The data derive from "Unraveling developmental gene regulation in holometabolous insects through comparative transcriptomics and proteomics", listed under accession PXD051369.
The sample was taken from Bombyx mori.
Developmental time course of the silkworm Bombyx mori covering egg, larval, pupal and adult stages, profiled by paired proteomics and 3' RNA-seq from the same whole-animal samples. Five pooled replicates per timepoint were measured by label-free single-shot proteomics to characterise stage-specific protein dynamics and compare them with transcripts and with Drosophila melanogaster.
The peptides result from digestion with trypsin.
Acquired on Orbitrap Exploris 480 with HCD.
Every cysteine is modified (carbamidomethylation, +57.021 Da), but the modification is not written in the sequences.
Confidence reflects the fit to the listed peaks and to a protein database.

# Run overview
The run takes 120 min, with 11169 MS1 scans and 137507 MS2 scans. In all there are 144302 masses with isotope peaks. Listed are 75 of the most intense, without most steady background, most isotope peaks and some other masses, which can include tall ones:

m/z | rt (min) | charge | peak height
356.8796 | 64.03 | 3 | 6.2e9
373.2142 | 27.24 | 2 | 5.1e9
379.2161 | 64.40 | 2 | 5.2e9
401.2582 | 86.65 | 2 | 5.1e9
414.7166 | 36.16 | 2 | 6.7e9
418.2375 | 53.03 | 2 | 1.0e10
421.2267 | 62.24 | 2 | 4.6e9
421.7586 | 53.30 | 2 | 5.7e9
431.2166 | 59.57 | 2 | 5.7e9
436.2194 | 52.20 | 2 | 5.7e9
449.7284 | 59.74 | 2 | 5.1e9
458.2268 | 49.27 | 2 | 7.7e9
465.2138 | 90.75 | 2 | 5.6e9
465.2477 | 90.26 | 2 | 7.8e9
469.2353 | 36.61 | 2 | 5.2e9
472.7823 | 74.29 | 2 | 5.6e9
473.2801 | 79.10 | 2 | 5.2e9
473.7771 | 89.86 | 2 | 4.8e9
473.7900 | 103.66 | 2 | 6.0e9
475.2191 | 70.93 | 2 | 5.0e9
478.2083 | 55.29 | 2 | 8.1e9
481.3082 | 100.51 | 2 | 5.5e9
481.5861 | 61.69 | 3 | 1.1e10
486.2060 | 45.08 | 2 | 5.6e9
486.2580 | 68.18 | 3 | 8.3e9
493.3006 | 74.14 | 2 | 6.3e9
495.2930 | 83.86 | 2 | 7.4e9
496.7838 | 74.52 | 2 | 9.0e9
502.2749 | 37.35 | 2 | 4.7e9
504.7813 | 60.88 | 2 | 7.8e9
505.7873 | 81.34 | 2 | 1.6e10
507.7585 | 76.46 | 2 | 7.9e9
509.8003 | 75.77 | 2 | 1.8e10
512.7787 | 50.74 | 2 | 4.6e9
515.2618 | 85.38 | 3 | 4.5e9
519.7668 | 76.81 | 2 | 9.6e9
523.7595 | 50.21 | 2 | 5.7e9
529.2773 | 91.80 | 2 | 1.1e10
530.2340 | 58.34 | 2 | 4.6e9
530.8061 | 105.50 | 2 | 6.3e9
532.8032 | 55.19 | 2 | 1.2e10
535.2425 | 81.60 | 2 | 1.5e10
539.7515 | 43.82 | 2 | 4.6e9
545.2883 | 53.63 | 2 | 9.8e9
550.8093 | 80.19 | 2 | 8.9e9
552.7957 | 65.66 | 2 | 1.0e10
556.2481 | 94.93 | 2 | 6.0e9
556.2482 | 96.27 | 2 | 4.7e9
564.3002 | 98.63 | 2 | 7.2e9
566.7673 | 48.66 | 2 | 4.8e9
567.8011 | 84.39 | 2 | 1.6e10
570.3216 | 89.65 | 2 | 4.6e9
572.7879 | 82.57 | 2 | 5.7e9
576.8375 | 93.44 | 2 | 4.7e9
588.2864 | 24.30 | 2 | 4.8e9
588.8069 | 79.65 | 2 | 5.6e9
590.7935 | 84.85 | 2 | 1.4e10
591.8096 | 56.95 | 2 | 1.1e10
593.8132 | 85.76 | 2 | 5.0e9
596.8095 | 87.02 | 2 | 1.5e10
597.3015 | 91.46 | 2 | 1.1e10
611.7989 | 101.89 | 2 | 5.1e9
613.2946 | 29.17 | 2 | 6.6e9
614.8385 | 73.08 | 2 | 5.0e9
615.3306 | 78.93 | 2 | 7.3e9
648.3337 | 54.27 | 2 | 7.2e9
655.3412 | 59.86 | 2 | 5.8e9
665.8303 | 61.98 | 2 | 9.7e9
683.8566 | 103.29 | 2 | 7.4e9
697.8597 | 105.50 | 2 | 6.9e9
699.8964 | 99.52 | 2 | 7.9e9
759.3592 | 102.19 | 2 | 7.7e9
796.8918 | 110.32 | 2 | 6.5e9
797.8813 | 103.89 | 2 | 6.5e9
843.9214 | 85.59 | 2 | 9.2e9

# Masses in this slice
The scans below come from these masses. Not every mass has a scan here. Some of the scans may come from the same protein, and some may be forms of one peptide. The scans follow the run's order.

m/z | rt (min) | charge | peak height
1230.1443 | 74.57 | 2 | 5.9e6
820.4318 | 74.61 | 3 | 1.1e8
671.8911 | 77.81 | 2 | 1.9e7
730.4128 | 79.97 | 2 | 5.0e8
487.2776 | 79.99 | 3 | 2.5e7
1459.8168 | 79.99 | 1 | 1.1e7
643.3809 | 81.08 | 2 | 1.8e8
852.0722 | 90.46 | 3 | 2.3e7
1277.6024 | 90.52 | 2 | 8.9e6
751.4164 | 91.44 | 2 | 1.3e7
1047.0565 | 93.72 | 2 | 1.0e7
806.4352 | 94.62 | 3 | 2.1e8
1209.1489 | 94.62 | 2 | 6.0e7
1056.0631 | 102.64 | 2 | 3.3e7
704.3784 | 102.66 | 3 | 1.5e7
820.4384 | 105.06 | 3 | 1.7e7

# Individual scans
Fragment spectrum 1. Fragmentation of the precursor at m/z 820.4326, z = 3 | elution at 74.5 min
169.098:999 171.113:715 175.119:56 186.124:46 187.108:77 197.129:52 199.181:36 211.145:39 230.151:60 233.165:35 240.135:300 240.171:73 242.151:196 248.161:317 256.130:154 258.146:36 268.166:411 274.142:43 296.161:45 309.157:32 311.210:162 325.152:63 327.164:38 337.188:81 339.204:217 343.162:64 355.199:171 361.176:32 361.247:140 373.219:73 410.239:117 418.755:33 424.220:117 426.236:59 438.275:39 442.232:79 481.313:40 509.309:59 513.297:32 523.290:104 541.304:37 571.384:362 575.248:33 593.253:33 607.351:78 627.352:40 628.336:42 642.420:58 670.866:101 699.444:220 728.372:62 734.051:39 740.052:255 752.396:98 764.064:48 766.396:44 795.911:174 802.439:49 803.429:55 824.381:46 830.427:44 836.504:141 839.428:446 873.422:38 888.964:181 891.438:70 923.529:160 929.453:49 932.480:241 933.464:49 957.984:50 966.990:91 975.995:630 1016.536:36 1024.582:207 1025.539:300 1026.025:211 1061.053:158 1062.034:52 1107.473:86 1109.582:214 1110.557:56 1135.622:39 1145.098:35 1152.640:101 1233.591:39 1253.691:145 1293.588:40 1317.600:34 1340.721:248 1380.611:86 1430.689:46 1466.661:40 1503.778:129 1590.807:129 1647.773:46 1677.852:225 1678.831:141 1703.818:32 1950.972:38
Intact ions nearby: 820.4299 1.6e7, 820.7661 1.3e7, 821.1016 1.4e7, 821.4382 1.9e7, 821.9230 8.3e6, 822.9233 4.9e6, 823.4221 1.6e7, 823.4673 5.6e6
ID: AVAPAVSSVSSYSTQTSHGAPLLTK
Chance of being right: 99%
Fragment matches: 248.161 y2, 361.247 y3, 571.384 y5, 642.420 y6, 699.444 y7, 836.504 y8, 418.755 y8^2+, 923.529 y9, 1024.582 y10, 1152.640 y11, 1253.691 y12, 627.352 y12^2+, 1340.721 y13, 670.866 y13^2+, 1503.778 y14, 752.396 y14^2+, 1590.807 y15, 795.911 y15^2+, 1677.852 y16, 839.428 y16^2+, 888.964 y17^2+, 932.480 y18^2+, 1950.972 y19, 975.995 y19^2+, 1025.539 y20^2+, 1061.053 y21^2+, 1109.582 y22^2+, 740.052 y22^3+, 1145.098 y23^2+, 171.113 b2, 242.151 b3, 339.204 b4, 410.239 b5, 509.309 b6, 230.151 y2-H2O, 1135.622 y11-NH3, 830.427 y16-H2O^2+, 966.990 y19-H2O^2+, 311.210 a4, 481.313 a6, 169.098 AP internal, 187.108 VS internal, 211.145 PL internal, 240.135 APA internal, 256.130 VSS-H2O internal, 258.146 AVS internal, 268.166 VAP internal, 274.142 VSS internal, 355.199 PAVS internal, 361.176 SSVS internal, 442.232 PAVSS internal, 541.304 PAVSSV internal

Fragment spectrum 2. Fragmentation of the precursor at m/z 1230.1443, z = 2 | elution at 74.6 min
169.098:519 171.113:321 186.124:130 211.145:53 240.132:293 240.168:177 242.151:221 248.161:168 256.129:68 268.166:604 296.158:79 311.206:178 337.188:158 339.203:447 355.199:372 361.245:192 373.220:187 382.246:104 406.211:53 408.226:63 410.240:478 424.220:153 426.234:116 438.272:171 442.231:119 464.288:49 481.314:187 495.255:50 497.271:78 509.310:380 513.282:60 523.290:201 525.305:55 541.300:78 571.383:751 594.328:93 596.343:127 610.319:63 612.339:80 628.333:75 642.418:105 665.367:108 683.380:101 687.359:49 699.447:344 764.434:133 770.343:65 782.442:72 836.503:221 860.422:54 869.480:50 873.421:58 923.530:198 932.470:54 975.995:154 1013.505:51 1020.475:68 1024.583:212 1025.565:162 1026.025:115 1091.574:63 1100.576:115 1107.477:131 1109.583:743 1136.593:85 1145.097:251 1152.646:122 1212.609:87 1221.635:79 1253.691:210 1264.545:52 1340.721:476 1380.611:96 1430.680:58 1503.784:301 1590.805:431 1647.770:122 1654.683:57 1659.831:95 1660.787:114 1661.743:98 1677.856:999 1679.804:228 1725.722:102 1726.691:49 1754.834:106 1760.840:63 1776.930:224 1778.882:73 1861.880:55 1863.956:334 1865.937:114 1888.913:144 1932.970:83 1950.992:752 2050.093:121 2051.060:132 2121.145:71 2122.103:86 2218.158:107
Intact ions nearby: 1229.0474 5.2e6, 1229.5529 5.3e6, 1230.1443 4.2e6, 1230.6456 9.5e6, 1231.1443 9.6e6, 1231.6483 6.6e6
The same neutral mass as scan 1, at another charge and at about the same time. Recurring here: that scan's y14, y15, y16, y18^2+, y19, y19^2+, y22^2+ and y23^2+.
ID: AVAPAVSSVSSYSTQTSHGAPLLTK
Chance of being right: 99%
Fragment matches: 248.161 y2, 361.245 y3, 571.383 y5, 642.418 y6, 699.447 y7, 836.503 y8, 923.530 y9, 1024.583 y10, 1152.646 y11, 1253.691 y12, 1340.721 y13, 1503.784 y14, 1590.805 y15, 1677.856 y16, 1776.930 y17, 1863.956 y18, 932.470 y18^2+, 1950.992 y19, 975.995 y19^2+, 2218.158 y22, 1109.583 y22^2+, 1145.097 y23^2+, 171.113 b2, 242.151 b3, 339.203 b4, 410.240 b5, 509.310 b6, 596.343 b7, 683.380 b8, 782.442 b9, 869.480 b10, 1760.840 b18, 1888.913 b20, 1659.831 y16-H2O, 1932.970 y19-H2O, 1100.576 y22-H2O^2+, 1136.593 y23-NH3^2+, 665.367 b8-H2O, 764.434 b9-H2O, 311.206 a4, 382.246 a5, 481.314 a6, 1221.635 prec-NH3^2+, 169.098 AP internal, 211.145 PL internal, 268.166 VAP internal, 355.199 PAVS internal, 442.231 PAVSS internal, 541.300 PAVSSV internal

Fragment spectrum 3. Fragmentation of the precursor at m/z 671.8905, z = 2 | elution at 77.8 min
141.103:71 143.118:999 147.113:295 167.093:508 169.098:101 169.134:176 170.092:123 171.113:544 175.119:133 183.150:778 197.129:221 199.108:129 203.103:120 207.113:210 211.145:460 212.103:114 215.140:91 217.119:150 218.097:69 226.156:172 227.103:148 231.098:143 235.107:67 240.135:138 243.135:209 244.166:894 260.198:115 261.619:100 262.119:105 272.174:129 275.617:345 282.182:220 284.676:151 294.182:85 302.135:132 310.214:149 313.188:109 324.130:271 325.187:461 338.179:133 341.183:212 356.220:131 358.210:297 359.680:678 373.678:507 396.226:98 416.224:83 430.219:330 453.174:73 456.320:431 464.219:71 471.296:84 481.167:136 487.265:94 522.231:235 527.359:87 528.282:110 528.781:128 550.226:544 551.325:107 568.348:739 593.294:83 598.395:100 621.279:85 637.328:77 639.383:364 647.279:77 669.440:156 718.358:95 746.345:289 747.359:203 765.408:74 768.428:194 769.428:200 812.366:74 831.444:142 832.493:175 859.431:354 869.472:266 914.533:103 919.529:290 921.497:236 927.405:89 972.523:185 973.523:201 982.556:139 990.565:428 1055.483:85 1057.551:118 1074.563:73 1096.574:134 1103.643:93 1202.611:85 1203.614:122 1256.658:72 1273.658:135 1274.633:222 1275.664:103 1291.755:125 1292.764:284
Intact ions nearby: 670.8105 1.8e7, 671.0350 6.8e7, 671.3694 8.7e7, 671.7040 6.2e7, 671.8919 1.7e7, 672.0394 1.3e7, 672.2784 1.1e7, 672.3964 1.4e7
ID: AAPIASYAAAPVIK
Chance of being right: 90%
Fragment matches: 147.113 y1, 260.198 y2, 456.320 y4, 527.359 y5, 598.395 y6, 832.493 y8, 919.529 y9, 990.565 y10, 1103.643 y11, 240.135 b3

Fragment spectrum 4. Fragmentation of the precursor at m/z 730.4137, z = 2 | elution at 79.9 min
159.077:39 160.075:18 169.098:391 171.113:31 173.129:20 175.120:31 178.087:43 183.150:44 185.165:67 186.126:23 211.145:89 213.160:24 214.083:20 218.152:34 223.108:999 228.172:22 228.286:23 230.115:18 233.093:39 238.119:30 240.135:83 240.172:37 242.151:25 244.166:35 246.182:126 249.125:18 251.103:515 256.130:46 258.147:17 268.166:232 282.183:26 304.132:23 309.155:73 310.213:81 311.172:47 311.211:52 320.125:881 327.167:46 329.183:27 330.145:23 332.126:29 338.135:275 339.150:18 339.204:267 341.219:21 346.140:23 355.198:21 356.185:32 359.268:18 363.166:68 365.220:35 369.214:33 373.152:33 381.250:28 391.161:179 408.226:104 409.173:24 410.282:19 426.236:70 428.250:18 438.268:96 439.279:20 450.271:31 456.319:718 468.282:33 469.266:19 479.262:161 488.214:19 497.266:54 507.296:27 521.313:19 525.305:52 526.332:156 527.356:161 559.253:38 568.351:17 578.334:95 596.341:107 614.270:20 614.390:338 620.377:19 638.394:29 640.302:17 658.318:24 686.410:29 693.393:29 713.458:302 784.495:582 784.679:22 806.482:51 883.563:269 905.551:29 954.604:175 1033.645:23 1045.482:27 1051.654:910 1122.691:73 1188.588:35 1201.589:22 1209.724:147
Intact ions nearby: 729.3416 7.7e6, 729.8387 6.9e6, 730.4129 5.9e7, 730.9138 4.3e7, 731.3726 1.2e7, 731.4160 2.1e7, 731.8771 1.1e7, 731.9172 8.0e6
ID: SYSAPAVAVSAPIVK
Chance of being right: 99%
Fragment matches: 246.182 y2, 359.268 y3, 456.319 y4, 527.356 y5, 614.390 y6, 713.458 y7, 784.495 y8, 883.563 y9, 954.604 y10, 1051.654 y11, 526.332 y11^2+, 1122.691 y12, 1209.724 y13, 251.103 b2, 338.135 b3, 409.173 b4, 228.172 y2-H2O, 1033.645 y11-H2O, 233.093 b2-H2O, 320.125 b3-H2O, 391.161 b4-H2O, 488.214 b5-H2O, 559.253 b6-H2O, 658.318 b7-H2O, 223.108 a2, 159.077 SA internal, 169.098 AP internal, 171.113 AV internal, 183.150 PI-CO internal, 185.165 IV-CO internal, 211.145 PI internal, 213.160 IV internal, 238.119 SAP-H2O internal, 240.135 APA internal, 242.151 AVA internal, 256.130 SAP internal, 258.147 AVS internal, 268.166 PAV internal, 282.183 API internal, 310.213 PIV internal, 327.167 SAPA internal, 329.183 AVSA internal, 339.204 APAV internal, 341.219 AVAV internal, 355.198 VSAP internal, 369.214 SAPI internal, 381.250 APIV internal, 525.305 PAVAVS internal

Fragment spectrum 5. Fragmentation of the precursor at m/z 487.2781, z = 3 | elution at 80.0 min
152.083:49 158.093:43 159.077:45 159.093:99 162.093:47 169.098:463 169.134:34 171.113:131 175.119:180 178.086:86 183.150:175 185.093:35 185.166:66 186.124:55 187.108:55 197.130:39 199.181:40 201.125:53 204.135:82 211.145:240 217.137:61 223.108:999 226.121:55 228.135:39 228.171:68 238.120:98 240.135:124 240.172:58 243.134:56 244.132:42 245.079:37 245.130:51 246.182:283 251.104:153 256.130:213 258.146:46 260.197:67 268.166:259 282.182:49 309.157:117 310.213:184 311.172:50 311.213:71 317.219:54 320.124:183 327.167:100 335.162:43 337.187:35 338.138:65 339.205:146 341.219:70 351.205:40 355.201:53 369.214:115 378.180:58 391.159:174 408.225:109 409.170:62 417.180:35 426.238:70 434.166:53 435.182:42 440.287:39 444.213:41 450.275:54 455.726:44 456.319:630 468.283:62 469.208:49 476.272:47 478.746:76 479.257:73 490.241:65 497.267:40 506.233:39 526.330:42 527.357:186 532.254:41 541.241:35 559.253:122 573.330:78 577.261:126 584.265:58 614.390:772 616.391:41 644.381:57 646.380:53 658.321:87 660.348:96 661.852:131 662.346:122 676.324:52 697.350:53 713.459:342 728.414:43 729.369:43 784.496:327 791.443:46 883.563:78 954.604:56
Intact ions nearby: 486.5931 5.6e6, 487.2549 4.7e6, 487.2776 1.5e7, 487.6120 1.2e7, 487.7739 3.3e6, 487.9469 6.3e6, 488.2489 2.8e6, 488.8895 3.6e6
The same neutral mass as scan 4, at another charge and at about the same time. The peaks in common include scan 4's y4, y5, y6, y7, y8, y9, y10 and y11^2+.
ID: SYSAPAVAVSAPIVK
Chance of being right: 99%
Fragment matches: 246.182 y2, 456.319 y4, 527.357 y5, 614.390 y6, 713.459 y7, 784.496 y8, 883.563 y9, 954.604 y10, 526.330 y11^2+, 251.104 b2, 338.138 b3, 409.170 b4, 506.233 b5, 577.261 b6, 676.324 b7, 228.171 y2-H2O, 320.124 b3-H2O, 391.159 b4-H2O, 559.253 b6-H2O, 658.321 b7-H2O, 223.108 a2, 159.077 SA internal, 169.098 AP internal, 171.113 AV internal, 183.150 PI-CO internal, 187.108 VS internal, 211.145 PI internal, 238.120 SAP-H2O internal, 240.135 APA internal, 256.130 SAP internal, 258.146 AVS internal, 268.166 PAV internal, 282.182 API internal, 310.213 PIV internal, 327.167 SAPA internal, 339.205 APAV internal, 341.219 AVAV internal, 355.201 VSAP internal, 369.214 SAPI internal

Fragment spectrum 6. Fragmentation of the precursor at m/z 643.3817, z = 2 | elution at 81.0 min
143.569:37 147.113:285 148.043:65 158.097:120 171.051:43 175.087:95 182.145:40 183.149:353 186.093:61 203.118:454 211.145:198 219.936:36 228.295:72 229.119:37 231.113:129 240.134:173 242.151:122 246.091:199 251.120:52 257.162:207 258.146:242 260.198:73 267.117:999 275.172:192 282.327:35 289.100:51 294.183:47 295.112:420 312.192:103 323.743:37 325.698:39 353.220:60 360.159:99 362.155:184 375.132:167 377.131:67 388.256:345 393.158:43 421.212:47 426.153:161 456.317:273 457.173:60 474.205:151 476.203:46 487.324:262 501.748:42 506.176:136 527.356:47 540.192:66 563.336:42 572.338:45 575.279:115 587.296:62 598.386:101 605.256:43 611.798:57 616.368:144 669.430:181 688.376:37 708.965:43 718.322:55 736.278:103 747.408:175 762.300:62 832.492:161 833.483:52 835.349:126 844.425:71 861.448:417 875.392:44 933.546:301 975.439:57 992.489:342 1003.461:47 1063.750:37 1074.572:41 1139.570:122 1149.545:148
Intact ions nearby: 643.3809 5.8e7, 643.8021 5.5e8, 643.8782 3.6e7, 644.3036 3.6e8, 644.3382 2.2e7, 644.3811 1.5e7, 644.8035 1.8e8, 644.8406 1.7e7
ID: AAPLTYAAAPVLK
Chance of being right: 99%
Fragment matches: 147.113 y1, 260.198 y2, 456.317 y4, 527.356 y5, 598.386 y6, 669.430 y7, 832.492 y8, 933.546 y9, 572.338 y11^2+, 240.134 b3, 353.220 b4, 688.376 b7, 563.336 y11-H2O^2+

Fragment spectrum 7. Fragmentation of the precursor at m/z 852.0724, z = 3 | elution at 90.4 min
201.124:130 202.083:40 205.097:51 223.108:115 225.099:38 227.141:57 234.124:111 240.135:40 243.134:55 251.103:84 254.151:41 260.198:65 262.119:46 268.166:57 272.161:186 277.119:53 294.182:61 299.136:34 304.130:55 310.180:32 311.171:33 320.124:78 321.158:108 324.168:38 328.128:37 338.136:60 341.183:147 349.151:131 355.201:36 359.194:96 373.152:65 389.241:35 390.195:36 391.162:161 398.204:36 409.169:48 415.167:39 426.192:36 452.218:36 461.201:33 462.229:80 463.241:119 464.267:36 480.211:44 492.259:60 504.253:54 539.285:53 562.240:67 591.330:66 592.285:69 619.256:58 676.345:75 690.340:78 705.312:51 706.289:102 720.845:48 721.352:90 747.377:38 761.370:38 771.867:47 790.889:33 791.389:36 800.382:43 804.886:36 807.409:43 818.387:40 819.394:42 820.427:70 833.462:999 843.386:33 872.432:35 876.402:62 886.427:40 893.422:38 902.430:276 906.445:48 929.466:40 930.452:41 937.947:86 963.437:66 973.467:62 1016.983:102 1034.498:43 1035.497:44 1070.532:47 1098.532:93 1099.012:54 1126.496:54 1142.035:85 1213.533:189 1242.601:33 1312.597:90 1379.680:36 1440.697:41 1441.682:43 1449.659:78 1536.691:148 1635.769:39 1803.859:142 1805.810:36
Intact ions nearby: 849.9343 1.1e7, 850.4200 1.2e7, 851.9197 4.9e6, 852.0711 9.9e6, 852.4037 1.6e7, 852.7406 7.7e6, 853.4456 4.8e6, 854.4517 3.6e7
ID: SAISYSAAPAVSHVSYSGLSGHYGW
Chance of being right: 98%
Fragment matches: 205.097 y1, 262.119 y2, 562.240 y4, 619.256 y5, 706.289 y6, 876.402 y8, 963.437 y9, 1126.496 y10, 1213.533 y11, 1312.597 y12, 1449.659 y13, 1536.691 y14, 1635.769 y15, 818.387 y15^2+, 1803.859 y17, 902.430 y17^2+, 937.947 y18^2+, 973.467 y19^2+, 1016.983 y20^2+, 1142.035 y22^2+, 272.161 b3, 359.194 b4, 1242.601 b13, 893.422 y17-H2O^2+, 254.151 b3-H2O, 341.183 b4-H2O, 504.253 b5-H2O, 240.135 AAP internal, 268.166 PAV internal, 311.171 AAPA internal, 320.124 SYS-H2O internal, 324.168 VSH internal, 338.136 SYS internal, 355.201 PAVS internal, 492.259 PAVSH internal, 591.330 PAVSHV internal

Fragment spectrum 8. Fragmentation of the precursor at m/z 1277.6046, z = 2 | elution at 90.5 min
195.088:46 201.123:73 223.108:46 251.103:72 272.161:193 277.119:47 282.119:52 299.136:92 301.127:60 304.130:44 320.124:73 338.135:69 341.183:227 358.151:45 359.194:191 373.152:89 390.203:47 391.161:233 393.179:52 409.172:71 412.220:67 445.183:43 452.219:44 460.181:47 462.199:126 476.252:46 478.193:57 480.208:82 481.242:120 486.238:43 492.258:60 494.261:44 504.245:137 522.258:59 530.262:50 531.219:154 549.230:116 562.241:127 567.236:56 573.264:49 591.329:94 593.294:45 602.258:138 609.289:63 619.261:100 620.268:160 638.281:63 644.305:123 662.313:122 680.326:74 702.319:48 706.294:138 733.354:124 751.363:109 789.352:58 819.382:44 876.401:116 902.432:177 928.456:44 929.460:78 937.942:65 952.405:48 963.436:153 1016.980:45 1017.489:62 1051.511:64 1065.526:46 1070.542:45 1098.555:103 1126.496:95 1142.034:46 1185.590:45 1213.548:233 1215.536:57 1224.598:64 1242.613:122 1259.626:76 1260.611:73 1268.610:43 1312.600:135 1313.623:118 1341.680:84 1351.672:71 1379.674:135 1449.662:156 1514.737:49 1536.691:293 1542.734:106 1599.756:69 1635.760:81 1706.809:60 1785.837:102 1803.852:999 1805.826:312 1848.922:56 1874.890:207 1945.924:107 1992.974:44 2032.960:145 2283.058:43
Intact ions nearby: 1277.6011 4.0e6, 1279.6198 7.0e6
The same neutral mass as scan 7, at another charge and at about the same time. Recurring here: that scan's y13, y14, y15, y17, y17^2+, y18^2+, y20^2+ and y22^2+.
ID: SAISYSAAPAVSHVSYSGLSGHYGW
Chance of being right: 99%
Fragment matches: 562.241 y4, 619.261 y5, 706.294 y6, 819.382 y7, 876.401 y8, 963.436 y9, 1126.496 y10, 1312.600 y12, 1449.662 y13, 1536.691 y14, 1635.760 y15, 1706.809 y16, 1803.852 y17, 902.432 y17^2+, 1874.890 y18, 937.942 y18^2+, 1945.924 y19, 2032.960 y20, 1016.980 y20^2+, 2283.058 y22, 1142.034 y22^2+, 272.161 b3, 359.194 b4, 522.258 b5, 609.289 b6, 680.326 b7, 751.363 b8, 1242.613 b13, 1341.680 b14, 1848.922 b19, 1992.974 b21, 1065.526 b22^2+, 1785.837 y17-H2O, 341.183 b4-H2O, 504.245 b5-H2O, 662.313 b7-H2O, 733.354 b8-H2O, 1224.598 b13-H2O, 494.261 a5, 1268.610 prec-H2O^2+, 195.088 GH internal, 201.123 IS internal, 223.108 SY-CO internal, 251.103 SY internal, 282.119 SGH internal, 320.124 SYS-H2O internal, 338.135 SYS internal, 358.151 GHY internal, 393.179 YSAA internal, 409.172 SYSA internal, 445.183 SGHY internal, 492.258 PAVSH internal, 591.329 PAVSHV internal, 1017.489 y20^2+ M+1

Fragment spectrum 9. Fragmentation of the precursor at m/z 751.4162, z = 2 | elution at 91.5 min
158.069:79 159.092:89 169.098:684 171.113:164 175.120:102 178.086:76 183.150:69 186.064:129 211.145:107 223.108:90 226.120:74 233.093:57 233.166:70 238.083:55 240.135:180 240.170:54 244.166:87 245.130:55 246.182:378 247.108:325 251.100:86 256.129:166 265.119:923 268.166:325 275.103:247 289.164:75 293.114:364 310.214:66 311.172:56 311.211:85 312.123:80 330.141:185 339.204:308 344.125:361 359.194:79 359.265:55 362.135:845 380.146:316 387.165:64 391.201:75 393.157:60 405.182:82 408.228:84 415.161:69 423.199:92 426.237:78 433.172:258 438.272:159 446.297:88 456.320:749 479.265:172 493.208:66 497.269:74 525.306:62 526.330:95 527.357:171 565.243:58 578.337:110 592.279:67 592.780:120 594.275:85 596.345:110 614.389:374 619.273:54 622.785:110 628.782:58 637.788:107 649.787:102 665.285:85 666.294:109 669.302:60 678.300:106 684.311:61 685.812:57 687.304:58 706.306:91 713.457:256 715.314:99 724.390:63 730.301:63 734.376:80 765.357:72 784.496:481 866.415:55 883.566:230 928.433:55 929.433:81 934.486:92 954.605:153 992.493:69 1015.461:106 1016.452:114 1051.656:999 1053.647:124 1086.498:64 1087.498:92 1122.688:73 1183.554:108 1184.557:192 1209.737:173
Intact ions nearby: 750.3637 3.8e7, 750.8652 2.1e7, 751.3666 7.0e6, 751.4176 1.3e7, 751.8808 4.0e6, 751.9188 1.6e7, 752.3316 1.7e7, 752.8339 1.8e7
Compared with scan 4, the neutral mass is about 42.01 Da heavier. The peaks in common include that scan's y6, y7, y8, y9, y10, y11, y11^2+ and y12. Moved by the same mass: that scan's b2 to 293.114, b3 to 380.146.
ID: [Acetyl]-SYSAPAVAVSAPIVK
Chance of being right: 80%
Fragment matches: 246.182 y2, 359.265 y3, 456.320 y4, 527.357 y5, 614.389 y6, 713.457 y7, 784.496 y8, 883.566 y9, 954.605 y10, 1051.656 y11, 526.330 y11^2+, 1122.688 y12, 293.114 b2, 380.146 b3, 619.273 b6, 275.103 b2-H2O, 362.135 b3-H2O, 433.172 b4-H2O, 265.119 a2, 169.098 AP internal, 171.113 AV internal, 183.150 PI-CO internal, 211.145 PI internal, 240.135 APA internal, 256.129 SAP internal, 268.166 PAV internal, 310.214 PIV internal, 339.204 APAV internal, 438.272 PAVAV internal, 525.306 PAVAVS internal

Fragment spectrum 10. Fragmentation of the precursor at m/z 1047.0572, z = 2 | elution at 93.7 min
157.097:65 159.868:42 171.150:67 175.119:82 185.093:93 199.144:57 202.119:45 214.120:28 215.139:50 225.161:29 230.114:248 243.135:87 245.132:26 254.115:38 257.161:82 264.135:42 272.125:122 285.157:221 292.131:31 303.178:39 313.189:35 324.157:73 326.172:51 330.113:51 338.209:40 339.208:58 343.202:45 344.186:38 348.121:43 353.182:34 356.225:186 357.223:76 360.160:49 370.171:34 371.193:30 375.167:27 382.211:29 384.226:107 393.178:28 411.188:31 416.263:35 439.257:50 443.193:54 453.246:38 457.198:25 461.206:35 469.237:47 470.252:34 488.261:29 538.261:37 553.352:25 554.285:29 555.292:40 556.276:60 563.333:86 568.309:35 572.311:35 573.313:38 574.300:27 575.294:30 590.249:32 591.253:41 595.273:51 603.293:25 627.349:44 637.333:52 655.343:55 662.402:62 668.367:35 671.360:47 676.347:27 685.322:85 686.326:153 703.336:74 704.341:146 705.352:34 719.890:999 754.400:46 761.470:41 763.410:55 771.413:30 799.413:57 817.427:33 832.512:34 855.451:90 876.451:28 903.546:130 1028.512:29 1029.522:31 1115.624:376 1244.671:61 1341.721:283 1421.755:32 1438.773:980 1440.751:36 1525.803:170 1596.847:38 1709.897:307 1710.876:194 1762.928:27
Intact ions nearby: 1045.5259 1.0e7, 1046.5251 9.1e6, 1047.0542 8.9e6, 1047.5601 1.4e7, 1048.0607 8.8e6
ID: unidentified

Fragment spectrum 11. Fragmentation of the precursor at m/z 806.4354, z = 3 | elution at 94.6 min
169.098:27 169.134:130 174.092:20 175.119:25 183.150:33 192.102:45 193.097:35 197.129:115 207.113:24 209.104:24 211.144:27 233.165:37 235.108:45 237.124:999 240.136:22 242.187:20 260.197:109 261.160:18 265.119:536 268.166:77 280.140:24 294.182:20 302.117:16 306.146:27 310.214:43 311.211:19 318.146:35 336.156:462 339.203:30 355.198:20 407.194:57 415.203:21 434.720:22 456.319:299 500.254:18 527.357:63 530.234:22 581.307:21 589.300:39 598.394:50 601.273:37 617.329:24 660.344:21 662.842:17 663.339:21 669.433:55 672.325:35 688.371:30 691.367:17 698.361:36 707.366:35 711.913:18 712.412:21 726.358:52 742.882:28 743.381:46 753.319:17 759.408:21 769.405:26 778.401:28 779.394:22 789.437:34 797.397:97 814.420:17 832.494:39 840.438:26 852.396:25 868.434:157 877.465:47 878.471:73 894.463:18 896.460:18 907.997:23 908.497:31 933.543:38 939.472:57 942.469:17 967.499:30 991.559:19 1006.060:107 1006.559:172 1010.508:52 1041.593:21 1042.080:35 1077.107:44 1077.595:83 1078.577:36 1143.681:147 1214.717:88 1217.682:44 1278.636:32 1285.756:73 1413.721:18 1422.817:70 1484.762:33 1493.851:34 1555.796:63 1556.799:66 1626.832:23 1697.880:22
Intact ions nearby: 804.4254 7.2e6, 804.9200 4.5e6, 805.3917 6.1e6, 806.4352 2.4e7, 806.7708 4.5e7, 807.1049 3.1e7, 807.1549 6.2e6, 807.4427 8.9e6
Compared with scan 6, the neutral mass is about 1131.54 Da heavier. Shared peaks include scan 6's y2, y4, y5, y6, y7, y8 and y9. Shifted by that mass: scan 6's b4 to 1484.762 (b15 here).
ID: TYAAPVASYAHAAPLTYAAAPVLK
Chance of being right: 99%
Fragment matches: 260.197 y2, 456.319 y4, 527.357 y5, 598.394 y6, 669.433 y7, 832.494 y8, 933.543 y9, 1143.681 y11, 1214.717 y12, 1285.756 y13, 1422.817 y14, 711.913 y14^2+, 1493.851 y15, 907.997 y18^2+, 1006.060 y20^2+, 265.119 b2, 336.156 b3, 407.194 b4, 1484.762 b15, 742.882 b15^2+, 242.187 y2-H2O, 318.146 b3-H2O, 743.381 b8-H2O, 237.124 a2, 169.098 AP internal, 169.134 PV-CO internal, 183.150 PL-CO internal, 197.129 PV internal, 207.113 YA-CO internal, 209.104 AH internal, 211.144 PL internal, 235.108 YA internal, 240.136 AAP internal, 268.166 APV internal, 280.140 AHA internal, 306.146 YAA internal, 310.214 PVL internal, 339.203 AAPV internal, 355.198 PVAS internal, 589.300 PVASYA internal, 617.329 PLTYAA internal, 712.412 y14^2+ M+1, 908.497 y18^2+ M+1, 1006.559 y20^2+ M+1

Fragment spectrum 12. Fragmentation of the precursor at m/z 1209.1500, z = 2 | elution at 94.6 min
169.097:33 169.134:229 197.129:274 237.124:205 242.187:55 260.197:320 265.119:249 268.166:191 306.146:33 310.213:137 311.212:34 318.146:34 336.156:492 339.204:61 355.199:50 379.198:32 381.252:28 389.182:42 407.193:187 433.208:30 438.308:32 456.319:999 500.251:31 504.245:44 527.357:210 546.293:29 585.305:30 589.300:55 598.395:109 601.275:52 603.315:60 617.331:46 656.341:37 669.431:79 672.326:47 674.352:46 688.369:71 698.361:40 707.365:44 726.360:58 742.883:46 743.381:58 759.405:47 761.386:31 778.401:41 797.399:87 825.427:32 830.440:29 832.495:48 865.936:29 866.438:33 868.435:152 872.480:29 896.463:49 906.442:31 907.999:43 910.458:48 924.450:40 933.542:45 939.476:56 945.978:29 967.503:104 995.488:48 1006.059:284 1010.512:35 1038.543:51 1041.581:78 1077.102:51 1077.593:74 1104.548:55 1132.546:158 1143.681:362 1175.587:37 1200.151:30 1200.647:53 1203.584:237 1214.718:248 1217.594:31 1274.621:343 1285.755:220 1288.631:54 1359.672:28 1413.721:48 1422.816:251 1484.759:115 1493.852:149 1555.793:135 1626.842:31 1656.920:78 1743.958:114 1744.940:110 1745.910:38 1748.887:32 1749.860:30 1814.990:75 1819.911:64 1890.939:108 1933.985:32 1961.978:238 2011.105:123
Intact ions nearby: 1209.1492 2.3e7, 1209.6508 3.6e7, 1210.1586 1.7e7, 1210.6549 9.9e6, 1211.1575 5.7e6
Same neutral mass as scan 11, in a different charge state and at about the same time. Recurring here: that scan's y9, y11, y12, y13, y14, y15, y18^2+ and y20^2+.
ID: TYAAPVASYAHAAPLTYAAAPVLK
Chance of being right: 99%
Fragment matches: 260.197 y2, 456.319 y4, 527.357 y5, 598.395 y6, 669.431 y7, 832.495 y8, 933.542 y9, 1143.681 y11, 1214.718 y12, 1285.755 y13, 1422.816 y14, 1493.852 y15, 1656.920 y16, 1743.958 y17, 872.480 y17^2+, 1814.990 y18, 907.999 y18^2+, 2011.105 y20, 1006.059 y20^2+, 1041.581 y21^2+, 1077.102 y22^2+, 265.119 b2, 336.156 b3, 407.193 b4, 504.245 b5, 603.315 b6, 674.352 b7, 761.386 b8, 924.450 b9, 995.488 b10, 1132.546 b11, 1203.584 b12, 1274.621 b13, 1484.759 b15, 742.883 b15^2+, 1819.911 b18, 910.458 b18^2+, 1890.939 b19, 945.978 b19^2+, 1961.978 b20, 242.187 y2-H2O, 438.308 y4-H2O, 318.146 b3-H2O, 389.182 b4-H2O, 585.305 b6-H2O, 656.341 b7-H2O, 743.381 b8-H2O, 906.442 b9-H2O, 865.936 b17-H2O^2+, 237.124 a2, 379.198 a4, 1104.548 a11, 1175.587 a12, 1933.985 a20, 1200.151 prec-H2O^2+, 1200.647 prec-NH3^2+, 169.097 AP internal, 169.134 PV-CO internal, 197.129 PV internal, 268.166 APV internal, 306.146 YAA internal, 310.213 PVL internal, 339.204 AAPV internal, 355.199 PVAS internal, 381.252 APVL internal, 546.293 PLTYA internal, 589.300 PVASYA internal, 617.331 PLTYAA internal, 866.438 b17-H2O^2+ M+1

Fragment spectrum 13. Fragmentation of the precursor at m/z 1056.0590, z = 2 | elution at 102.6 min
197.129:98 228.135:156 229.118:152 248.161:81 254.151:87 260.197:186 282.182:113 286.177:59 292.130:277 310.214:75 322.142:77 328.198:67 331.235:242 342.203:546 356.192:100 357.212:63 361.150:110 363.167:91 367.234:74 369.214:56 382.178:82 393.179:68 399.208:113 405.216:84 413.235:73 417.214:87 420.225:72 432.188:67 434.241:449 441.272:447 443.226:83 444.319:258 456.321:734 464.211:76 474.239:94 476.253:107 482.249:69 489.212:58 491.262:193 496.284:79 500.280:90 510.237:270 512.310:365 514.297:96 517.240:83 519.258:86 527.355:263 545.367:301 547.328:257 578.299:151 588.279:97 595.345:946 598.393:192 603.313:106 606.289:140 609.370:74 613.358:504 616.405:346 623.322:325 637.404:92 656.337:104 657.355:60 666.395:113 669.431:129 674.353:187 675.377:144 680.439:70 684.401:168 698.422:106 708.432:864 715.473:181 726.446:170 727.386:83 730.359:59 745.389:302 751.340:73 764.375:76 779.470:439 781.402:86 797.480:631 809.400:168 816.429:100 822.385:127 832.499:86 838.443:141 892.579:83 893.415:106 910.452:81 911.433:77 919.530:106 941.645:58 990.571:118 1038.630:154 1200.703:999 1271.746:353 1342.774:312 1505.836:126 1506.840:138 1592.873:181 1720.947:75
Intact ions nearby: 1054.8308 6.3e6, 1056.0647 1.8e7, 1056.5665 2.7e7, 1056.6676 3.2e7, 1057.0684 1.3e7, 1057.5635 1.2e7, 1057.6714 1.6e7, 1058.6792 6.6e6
Compared with scan 3, the neutral mass is about 768.34 Da heavier. The peaks in common include that scan's y2, y4, y5, y6, y8, y9 and y10.
ID: GGLYGASYAAPIASYAAAPVIK
Chance of being right: 99%
Fragment matches: 260.197 y2, 456.321 y4, 527.355 y5, 598.393 y6, 669.431 y7, 832.499 y8, 919.530 y9, 990.571 y10, 1200.703 y12, 1271.746 y13, 1342.774 y14, 1505.836 y15, 1592.873 y16, 1720.947 y18, 228.135 b3, 519.258 b6, 606.289 b7, 911.433 b10, 588.279 b7-H2O, 751.340 b8-H2O, 822.385 b9-H2O, 893.415 b10-H2O, 491.262 a6, 578.299 a7, 282.182 API internal, 292.130 YGA internal, 310.214 PVI internal, 322.142 ASY internal, 369.214 PIAS internal, 393.179 ASYA internal, 405.216 LYGA internal, 603.313 PIASYA internal, 1506.840 y15 M+1

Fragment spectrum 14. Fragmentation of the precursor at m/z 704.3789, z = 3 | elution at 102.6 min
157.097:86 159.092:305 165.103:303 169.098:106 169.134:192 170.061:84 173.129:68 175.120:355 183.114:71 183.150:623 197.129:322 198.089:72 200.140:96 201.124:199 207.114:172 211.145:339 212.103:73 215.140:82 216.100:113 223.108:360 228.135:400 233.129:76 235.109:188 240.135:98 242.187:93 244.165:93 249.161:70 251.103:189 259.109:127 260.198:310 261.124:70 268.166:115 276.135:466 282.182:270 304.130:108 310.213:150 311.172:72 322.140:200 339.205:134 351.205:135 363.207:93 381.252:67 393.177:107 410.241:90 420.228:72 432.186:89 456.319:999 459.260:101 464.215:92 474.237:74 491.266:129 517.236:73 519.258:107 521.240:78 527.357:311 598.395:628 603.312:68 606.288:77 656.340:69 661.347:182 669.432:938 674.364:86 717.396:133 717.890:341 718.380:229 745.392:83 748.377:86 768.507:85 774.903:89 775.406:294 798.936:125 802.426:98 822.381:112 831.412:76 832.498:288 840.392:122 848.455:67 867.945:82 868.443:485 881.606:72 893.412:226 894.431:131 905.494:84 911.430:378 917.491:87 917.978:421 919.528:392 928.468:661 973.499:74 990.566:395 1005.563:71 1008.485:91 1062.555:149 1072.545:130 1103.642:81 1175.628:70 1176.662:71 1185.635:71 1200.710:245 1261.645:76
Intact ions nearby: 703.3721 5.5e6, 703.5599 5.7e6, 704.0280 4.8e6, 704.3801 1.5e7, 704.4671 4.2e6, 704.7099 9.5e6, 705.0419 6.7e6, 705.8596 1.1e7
The same neutral mass as scan 13, at another charge and at about the same time. Shared peaks include scan 13's y4, y5, y6, y7, y8, y9, y10 and y12.
ID: GGLYGASYAAPIASYAAAPVIK
Chance of being right: 99%
Fragment matches: 260.198 y2, 456.319 y4, 527.357 y5, 598.395 y6, 669.432 y7, 832.498 y8, 919.528 y9, 990.566 y10, 1103.642 y11, 1200.710 y12, 228.135 b3, 519.258 b6, 606.288 b7, 840.392 b9, 911.430 b10, 1008.485 b11, 242.187 y2-H2O, 822.381 b9-H2O, 893.412 b10-H2O, 200.140 a3, 491.266 a6, 198.089 GAS-H2O internal, 216.100 GAS internal, 240.135 AAP internal, 268.166 APV internal, 282.182 API internal, 304.130 ASY-H2O internal, 310.213 PVI internal, 311.172 AAAP internal, 322.140 ASY internal, 339.205 AAPV internal, 381.252 APVI internal, 393.177 ASYA internal, 603.312 PIASYA internal

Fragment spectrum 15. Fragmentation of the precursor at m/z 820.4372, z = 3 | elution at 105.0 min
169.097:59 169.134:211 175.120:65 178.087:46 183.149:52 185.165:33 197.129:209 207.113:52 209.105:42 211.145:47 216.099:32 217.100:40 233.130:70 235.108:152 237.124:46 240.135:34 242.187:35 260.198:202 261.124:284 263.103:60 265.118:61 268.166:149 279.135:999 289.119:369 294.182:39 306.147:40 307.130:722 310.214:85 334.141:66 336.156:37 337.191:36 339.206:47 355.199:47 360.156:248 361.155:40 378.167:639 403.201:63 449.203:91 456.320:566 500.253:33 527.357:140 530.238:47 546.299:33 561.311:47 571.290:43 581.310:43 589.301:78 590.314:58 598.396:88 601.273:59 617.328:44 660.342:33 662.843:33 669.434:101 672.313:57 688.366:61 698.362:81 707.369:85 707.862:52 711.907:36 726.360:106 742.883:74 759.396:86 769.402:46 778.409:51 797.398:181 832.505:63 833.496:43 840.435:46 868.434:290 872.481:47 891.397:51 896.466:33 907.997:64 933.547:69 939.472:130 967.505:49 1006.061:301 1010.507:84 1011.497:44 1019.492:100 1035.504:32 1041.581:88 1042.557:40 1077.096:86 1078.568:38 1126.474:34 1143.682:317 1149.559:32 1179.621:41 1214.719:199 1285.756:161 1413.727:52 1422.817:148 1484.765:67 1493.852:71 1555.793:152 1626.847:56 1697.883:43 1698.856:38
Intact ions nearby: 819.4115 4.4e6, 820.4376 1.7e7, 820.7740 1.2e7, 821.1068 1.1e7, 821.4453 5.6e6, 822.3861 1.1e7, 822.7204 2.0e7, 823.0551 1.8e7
Relative to scan 12, this peptide measures about 42.00 Da heavier. The peaks in common include scan 12's y13, y14, y15, y17^2+, y18^2+, y20^2+, y21^2+ and y22^2+. Moved by the same mass: scan 12's b2 to 307.130, b3 to 378.167, b4 to 449.203.
ID: [Acetyl]-TYAAPVASYAHAAPLTYAAAPVLK
Chance of being right: 90%
Fragment matches: 260.198 y2, 456.320 y4, 527.357 y5, 598.396 y6, 669.434 y7, 933.547 y9, 1143.682 y11, 1214.719 y12, 1285.756 y13, 1422.817 y14, 711.907 y14^2+, 1493.852 y15, 872.481 y17^2+, 907.997 y18^2+, 1006.061 y20^2+, 1041.581 y21^2+, 1077.096 y22^2+, 307.130 b2, 378.167 b3, 449.203 b4, 242.187 y2-H2O, 289.119 b2-H2O, 360.156 b3-H2O, 1019.492 b10-H2O, 279.135 a2, 169.097 AP internal, 169.134 PV-CO internal, 183.149 PL-CO internal, 197.129 PV internal, 207.113 YA-CO internal, 209.105 AH internal, 211.145 PL internal, 235.108 YA internal, 237.124 TY-CO internal, 240.135 AAP internal, 265.118 TY internal, 268.166 APV internal, 306.147 YAA internal, 310.214 PVL internal, 336.156 TYA internal, 339.206 AAPV internal, 355.199 PVAS internal, 403.201 YAAP internal, 589.301 PVASYA internal, 617.328 PLTYAA internal

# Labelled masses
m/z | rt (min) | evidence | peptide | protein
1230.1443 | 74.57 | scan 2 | AVAPAVSSVSSYSTQTSHGAPLLTK | Hard cuticular protein 2 (C6G5I5)
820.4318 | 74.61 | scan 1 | AVAPAVSSVSSYSTQTSHGAPLLTK | Hard cuticular protein 2 (C6G5I5)
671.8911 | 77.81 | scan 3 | AAPIASYAAAPVIK | Hard cuticular protein 2 (C6G5I5)
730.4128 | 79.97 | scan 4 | SYSAPAVAVSAPIVK | Hard cuticular protein 2 (C6G5I5)
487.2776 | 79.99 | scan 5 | SYSAPAVAVSAPIVK | Hard cuticular protein 2 (C6G5I5)
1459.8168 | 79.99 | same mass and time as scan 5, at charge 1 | SYSAPAVAVSAPIVK | Hard cuticular protein 2 (C6G5I5)
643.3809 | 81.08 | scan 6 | AAPLTYAAAPVLK | Hard cuticular protein 2 (C6G5I5)
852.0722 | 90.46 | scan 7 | SAISYSAAPAVSHVSYSGLSGHYGW | Hard cuticular protein 2 (C6G5I5)
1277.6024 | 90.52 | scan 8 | SAISYSAAPAVSHVSYSGLSGHYGW | Hard cuticular protein 2 (C6G5I5)
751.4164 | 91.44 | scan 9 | [Acetyl]-SYSAPAVAVSAPIVK (uncertain) | Hard cuticular protein 2 (C6G5I5), if the peptide is right
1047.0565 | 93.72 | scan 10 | unlabelled | -
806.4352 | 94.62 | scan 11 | TYAAPVASYAHAAPLTYAAAPVLK | Hard cuticular protein 2 (C6G5I5)
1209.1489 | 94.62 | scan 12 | TYAAPVASYAHAAPLTYAAAPVLK | Hard cuticular protein 2 (C6G5I5)
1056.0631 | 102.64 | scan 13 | GGLYGASYAAPIASYAAAPVIK | Hard cuticular protein 2 (C6G5I5)
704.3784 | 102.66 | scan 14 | GGLYGASYAAPIASYAAAPVIK | Hard cuticular protein 2 (C6G5I5)
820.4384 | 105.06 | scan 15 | [Acetyl]-TYAAPVASYAHAAPLTYAAAPVLK | Hard cuticular protein 2 (C6G5I5)

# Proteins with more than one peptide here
- Scans 1, 2, 3, 4, 5, 6, 7, 8, 11, 12, 13, 14 and 15: 7 peptides of Hard cuticular protein 2 (100302613, C6G5I5). These scans cover residues 18-39, 97-136 and 189-237 of its 237 residues. Scan 9 may belong here too.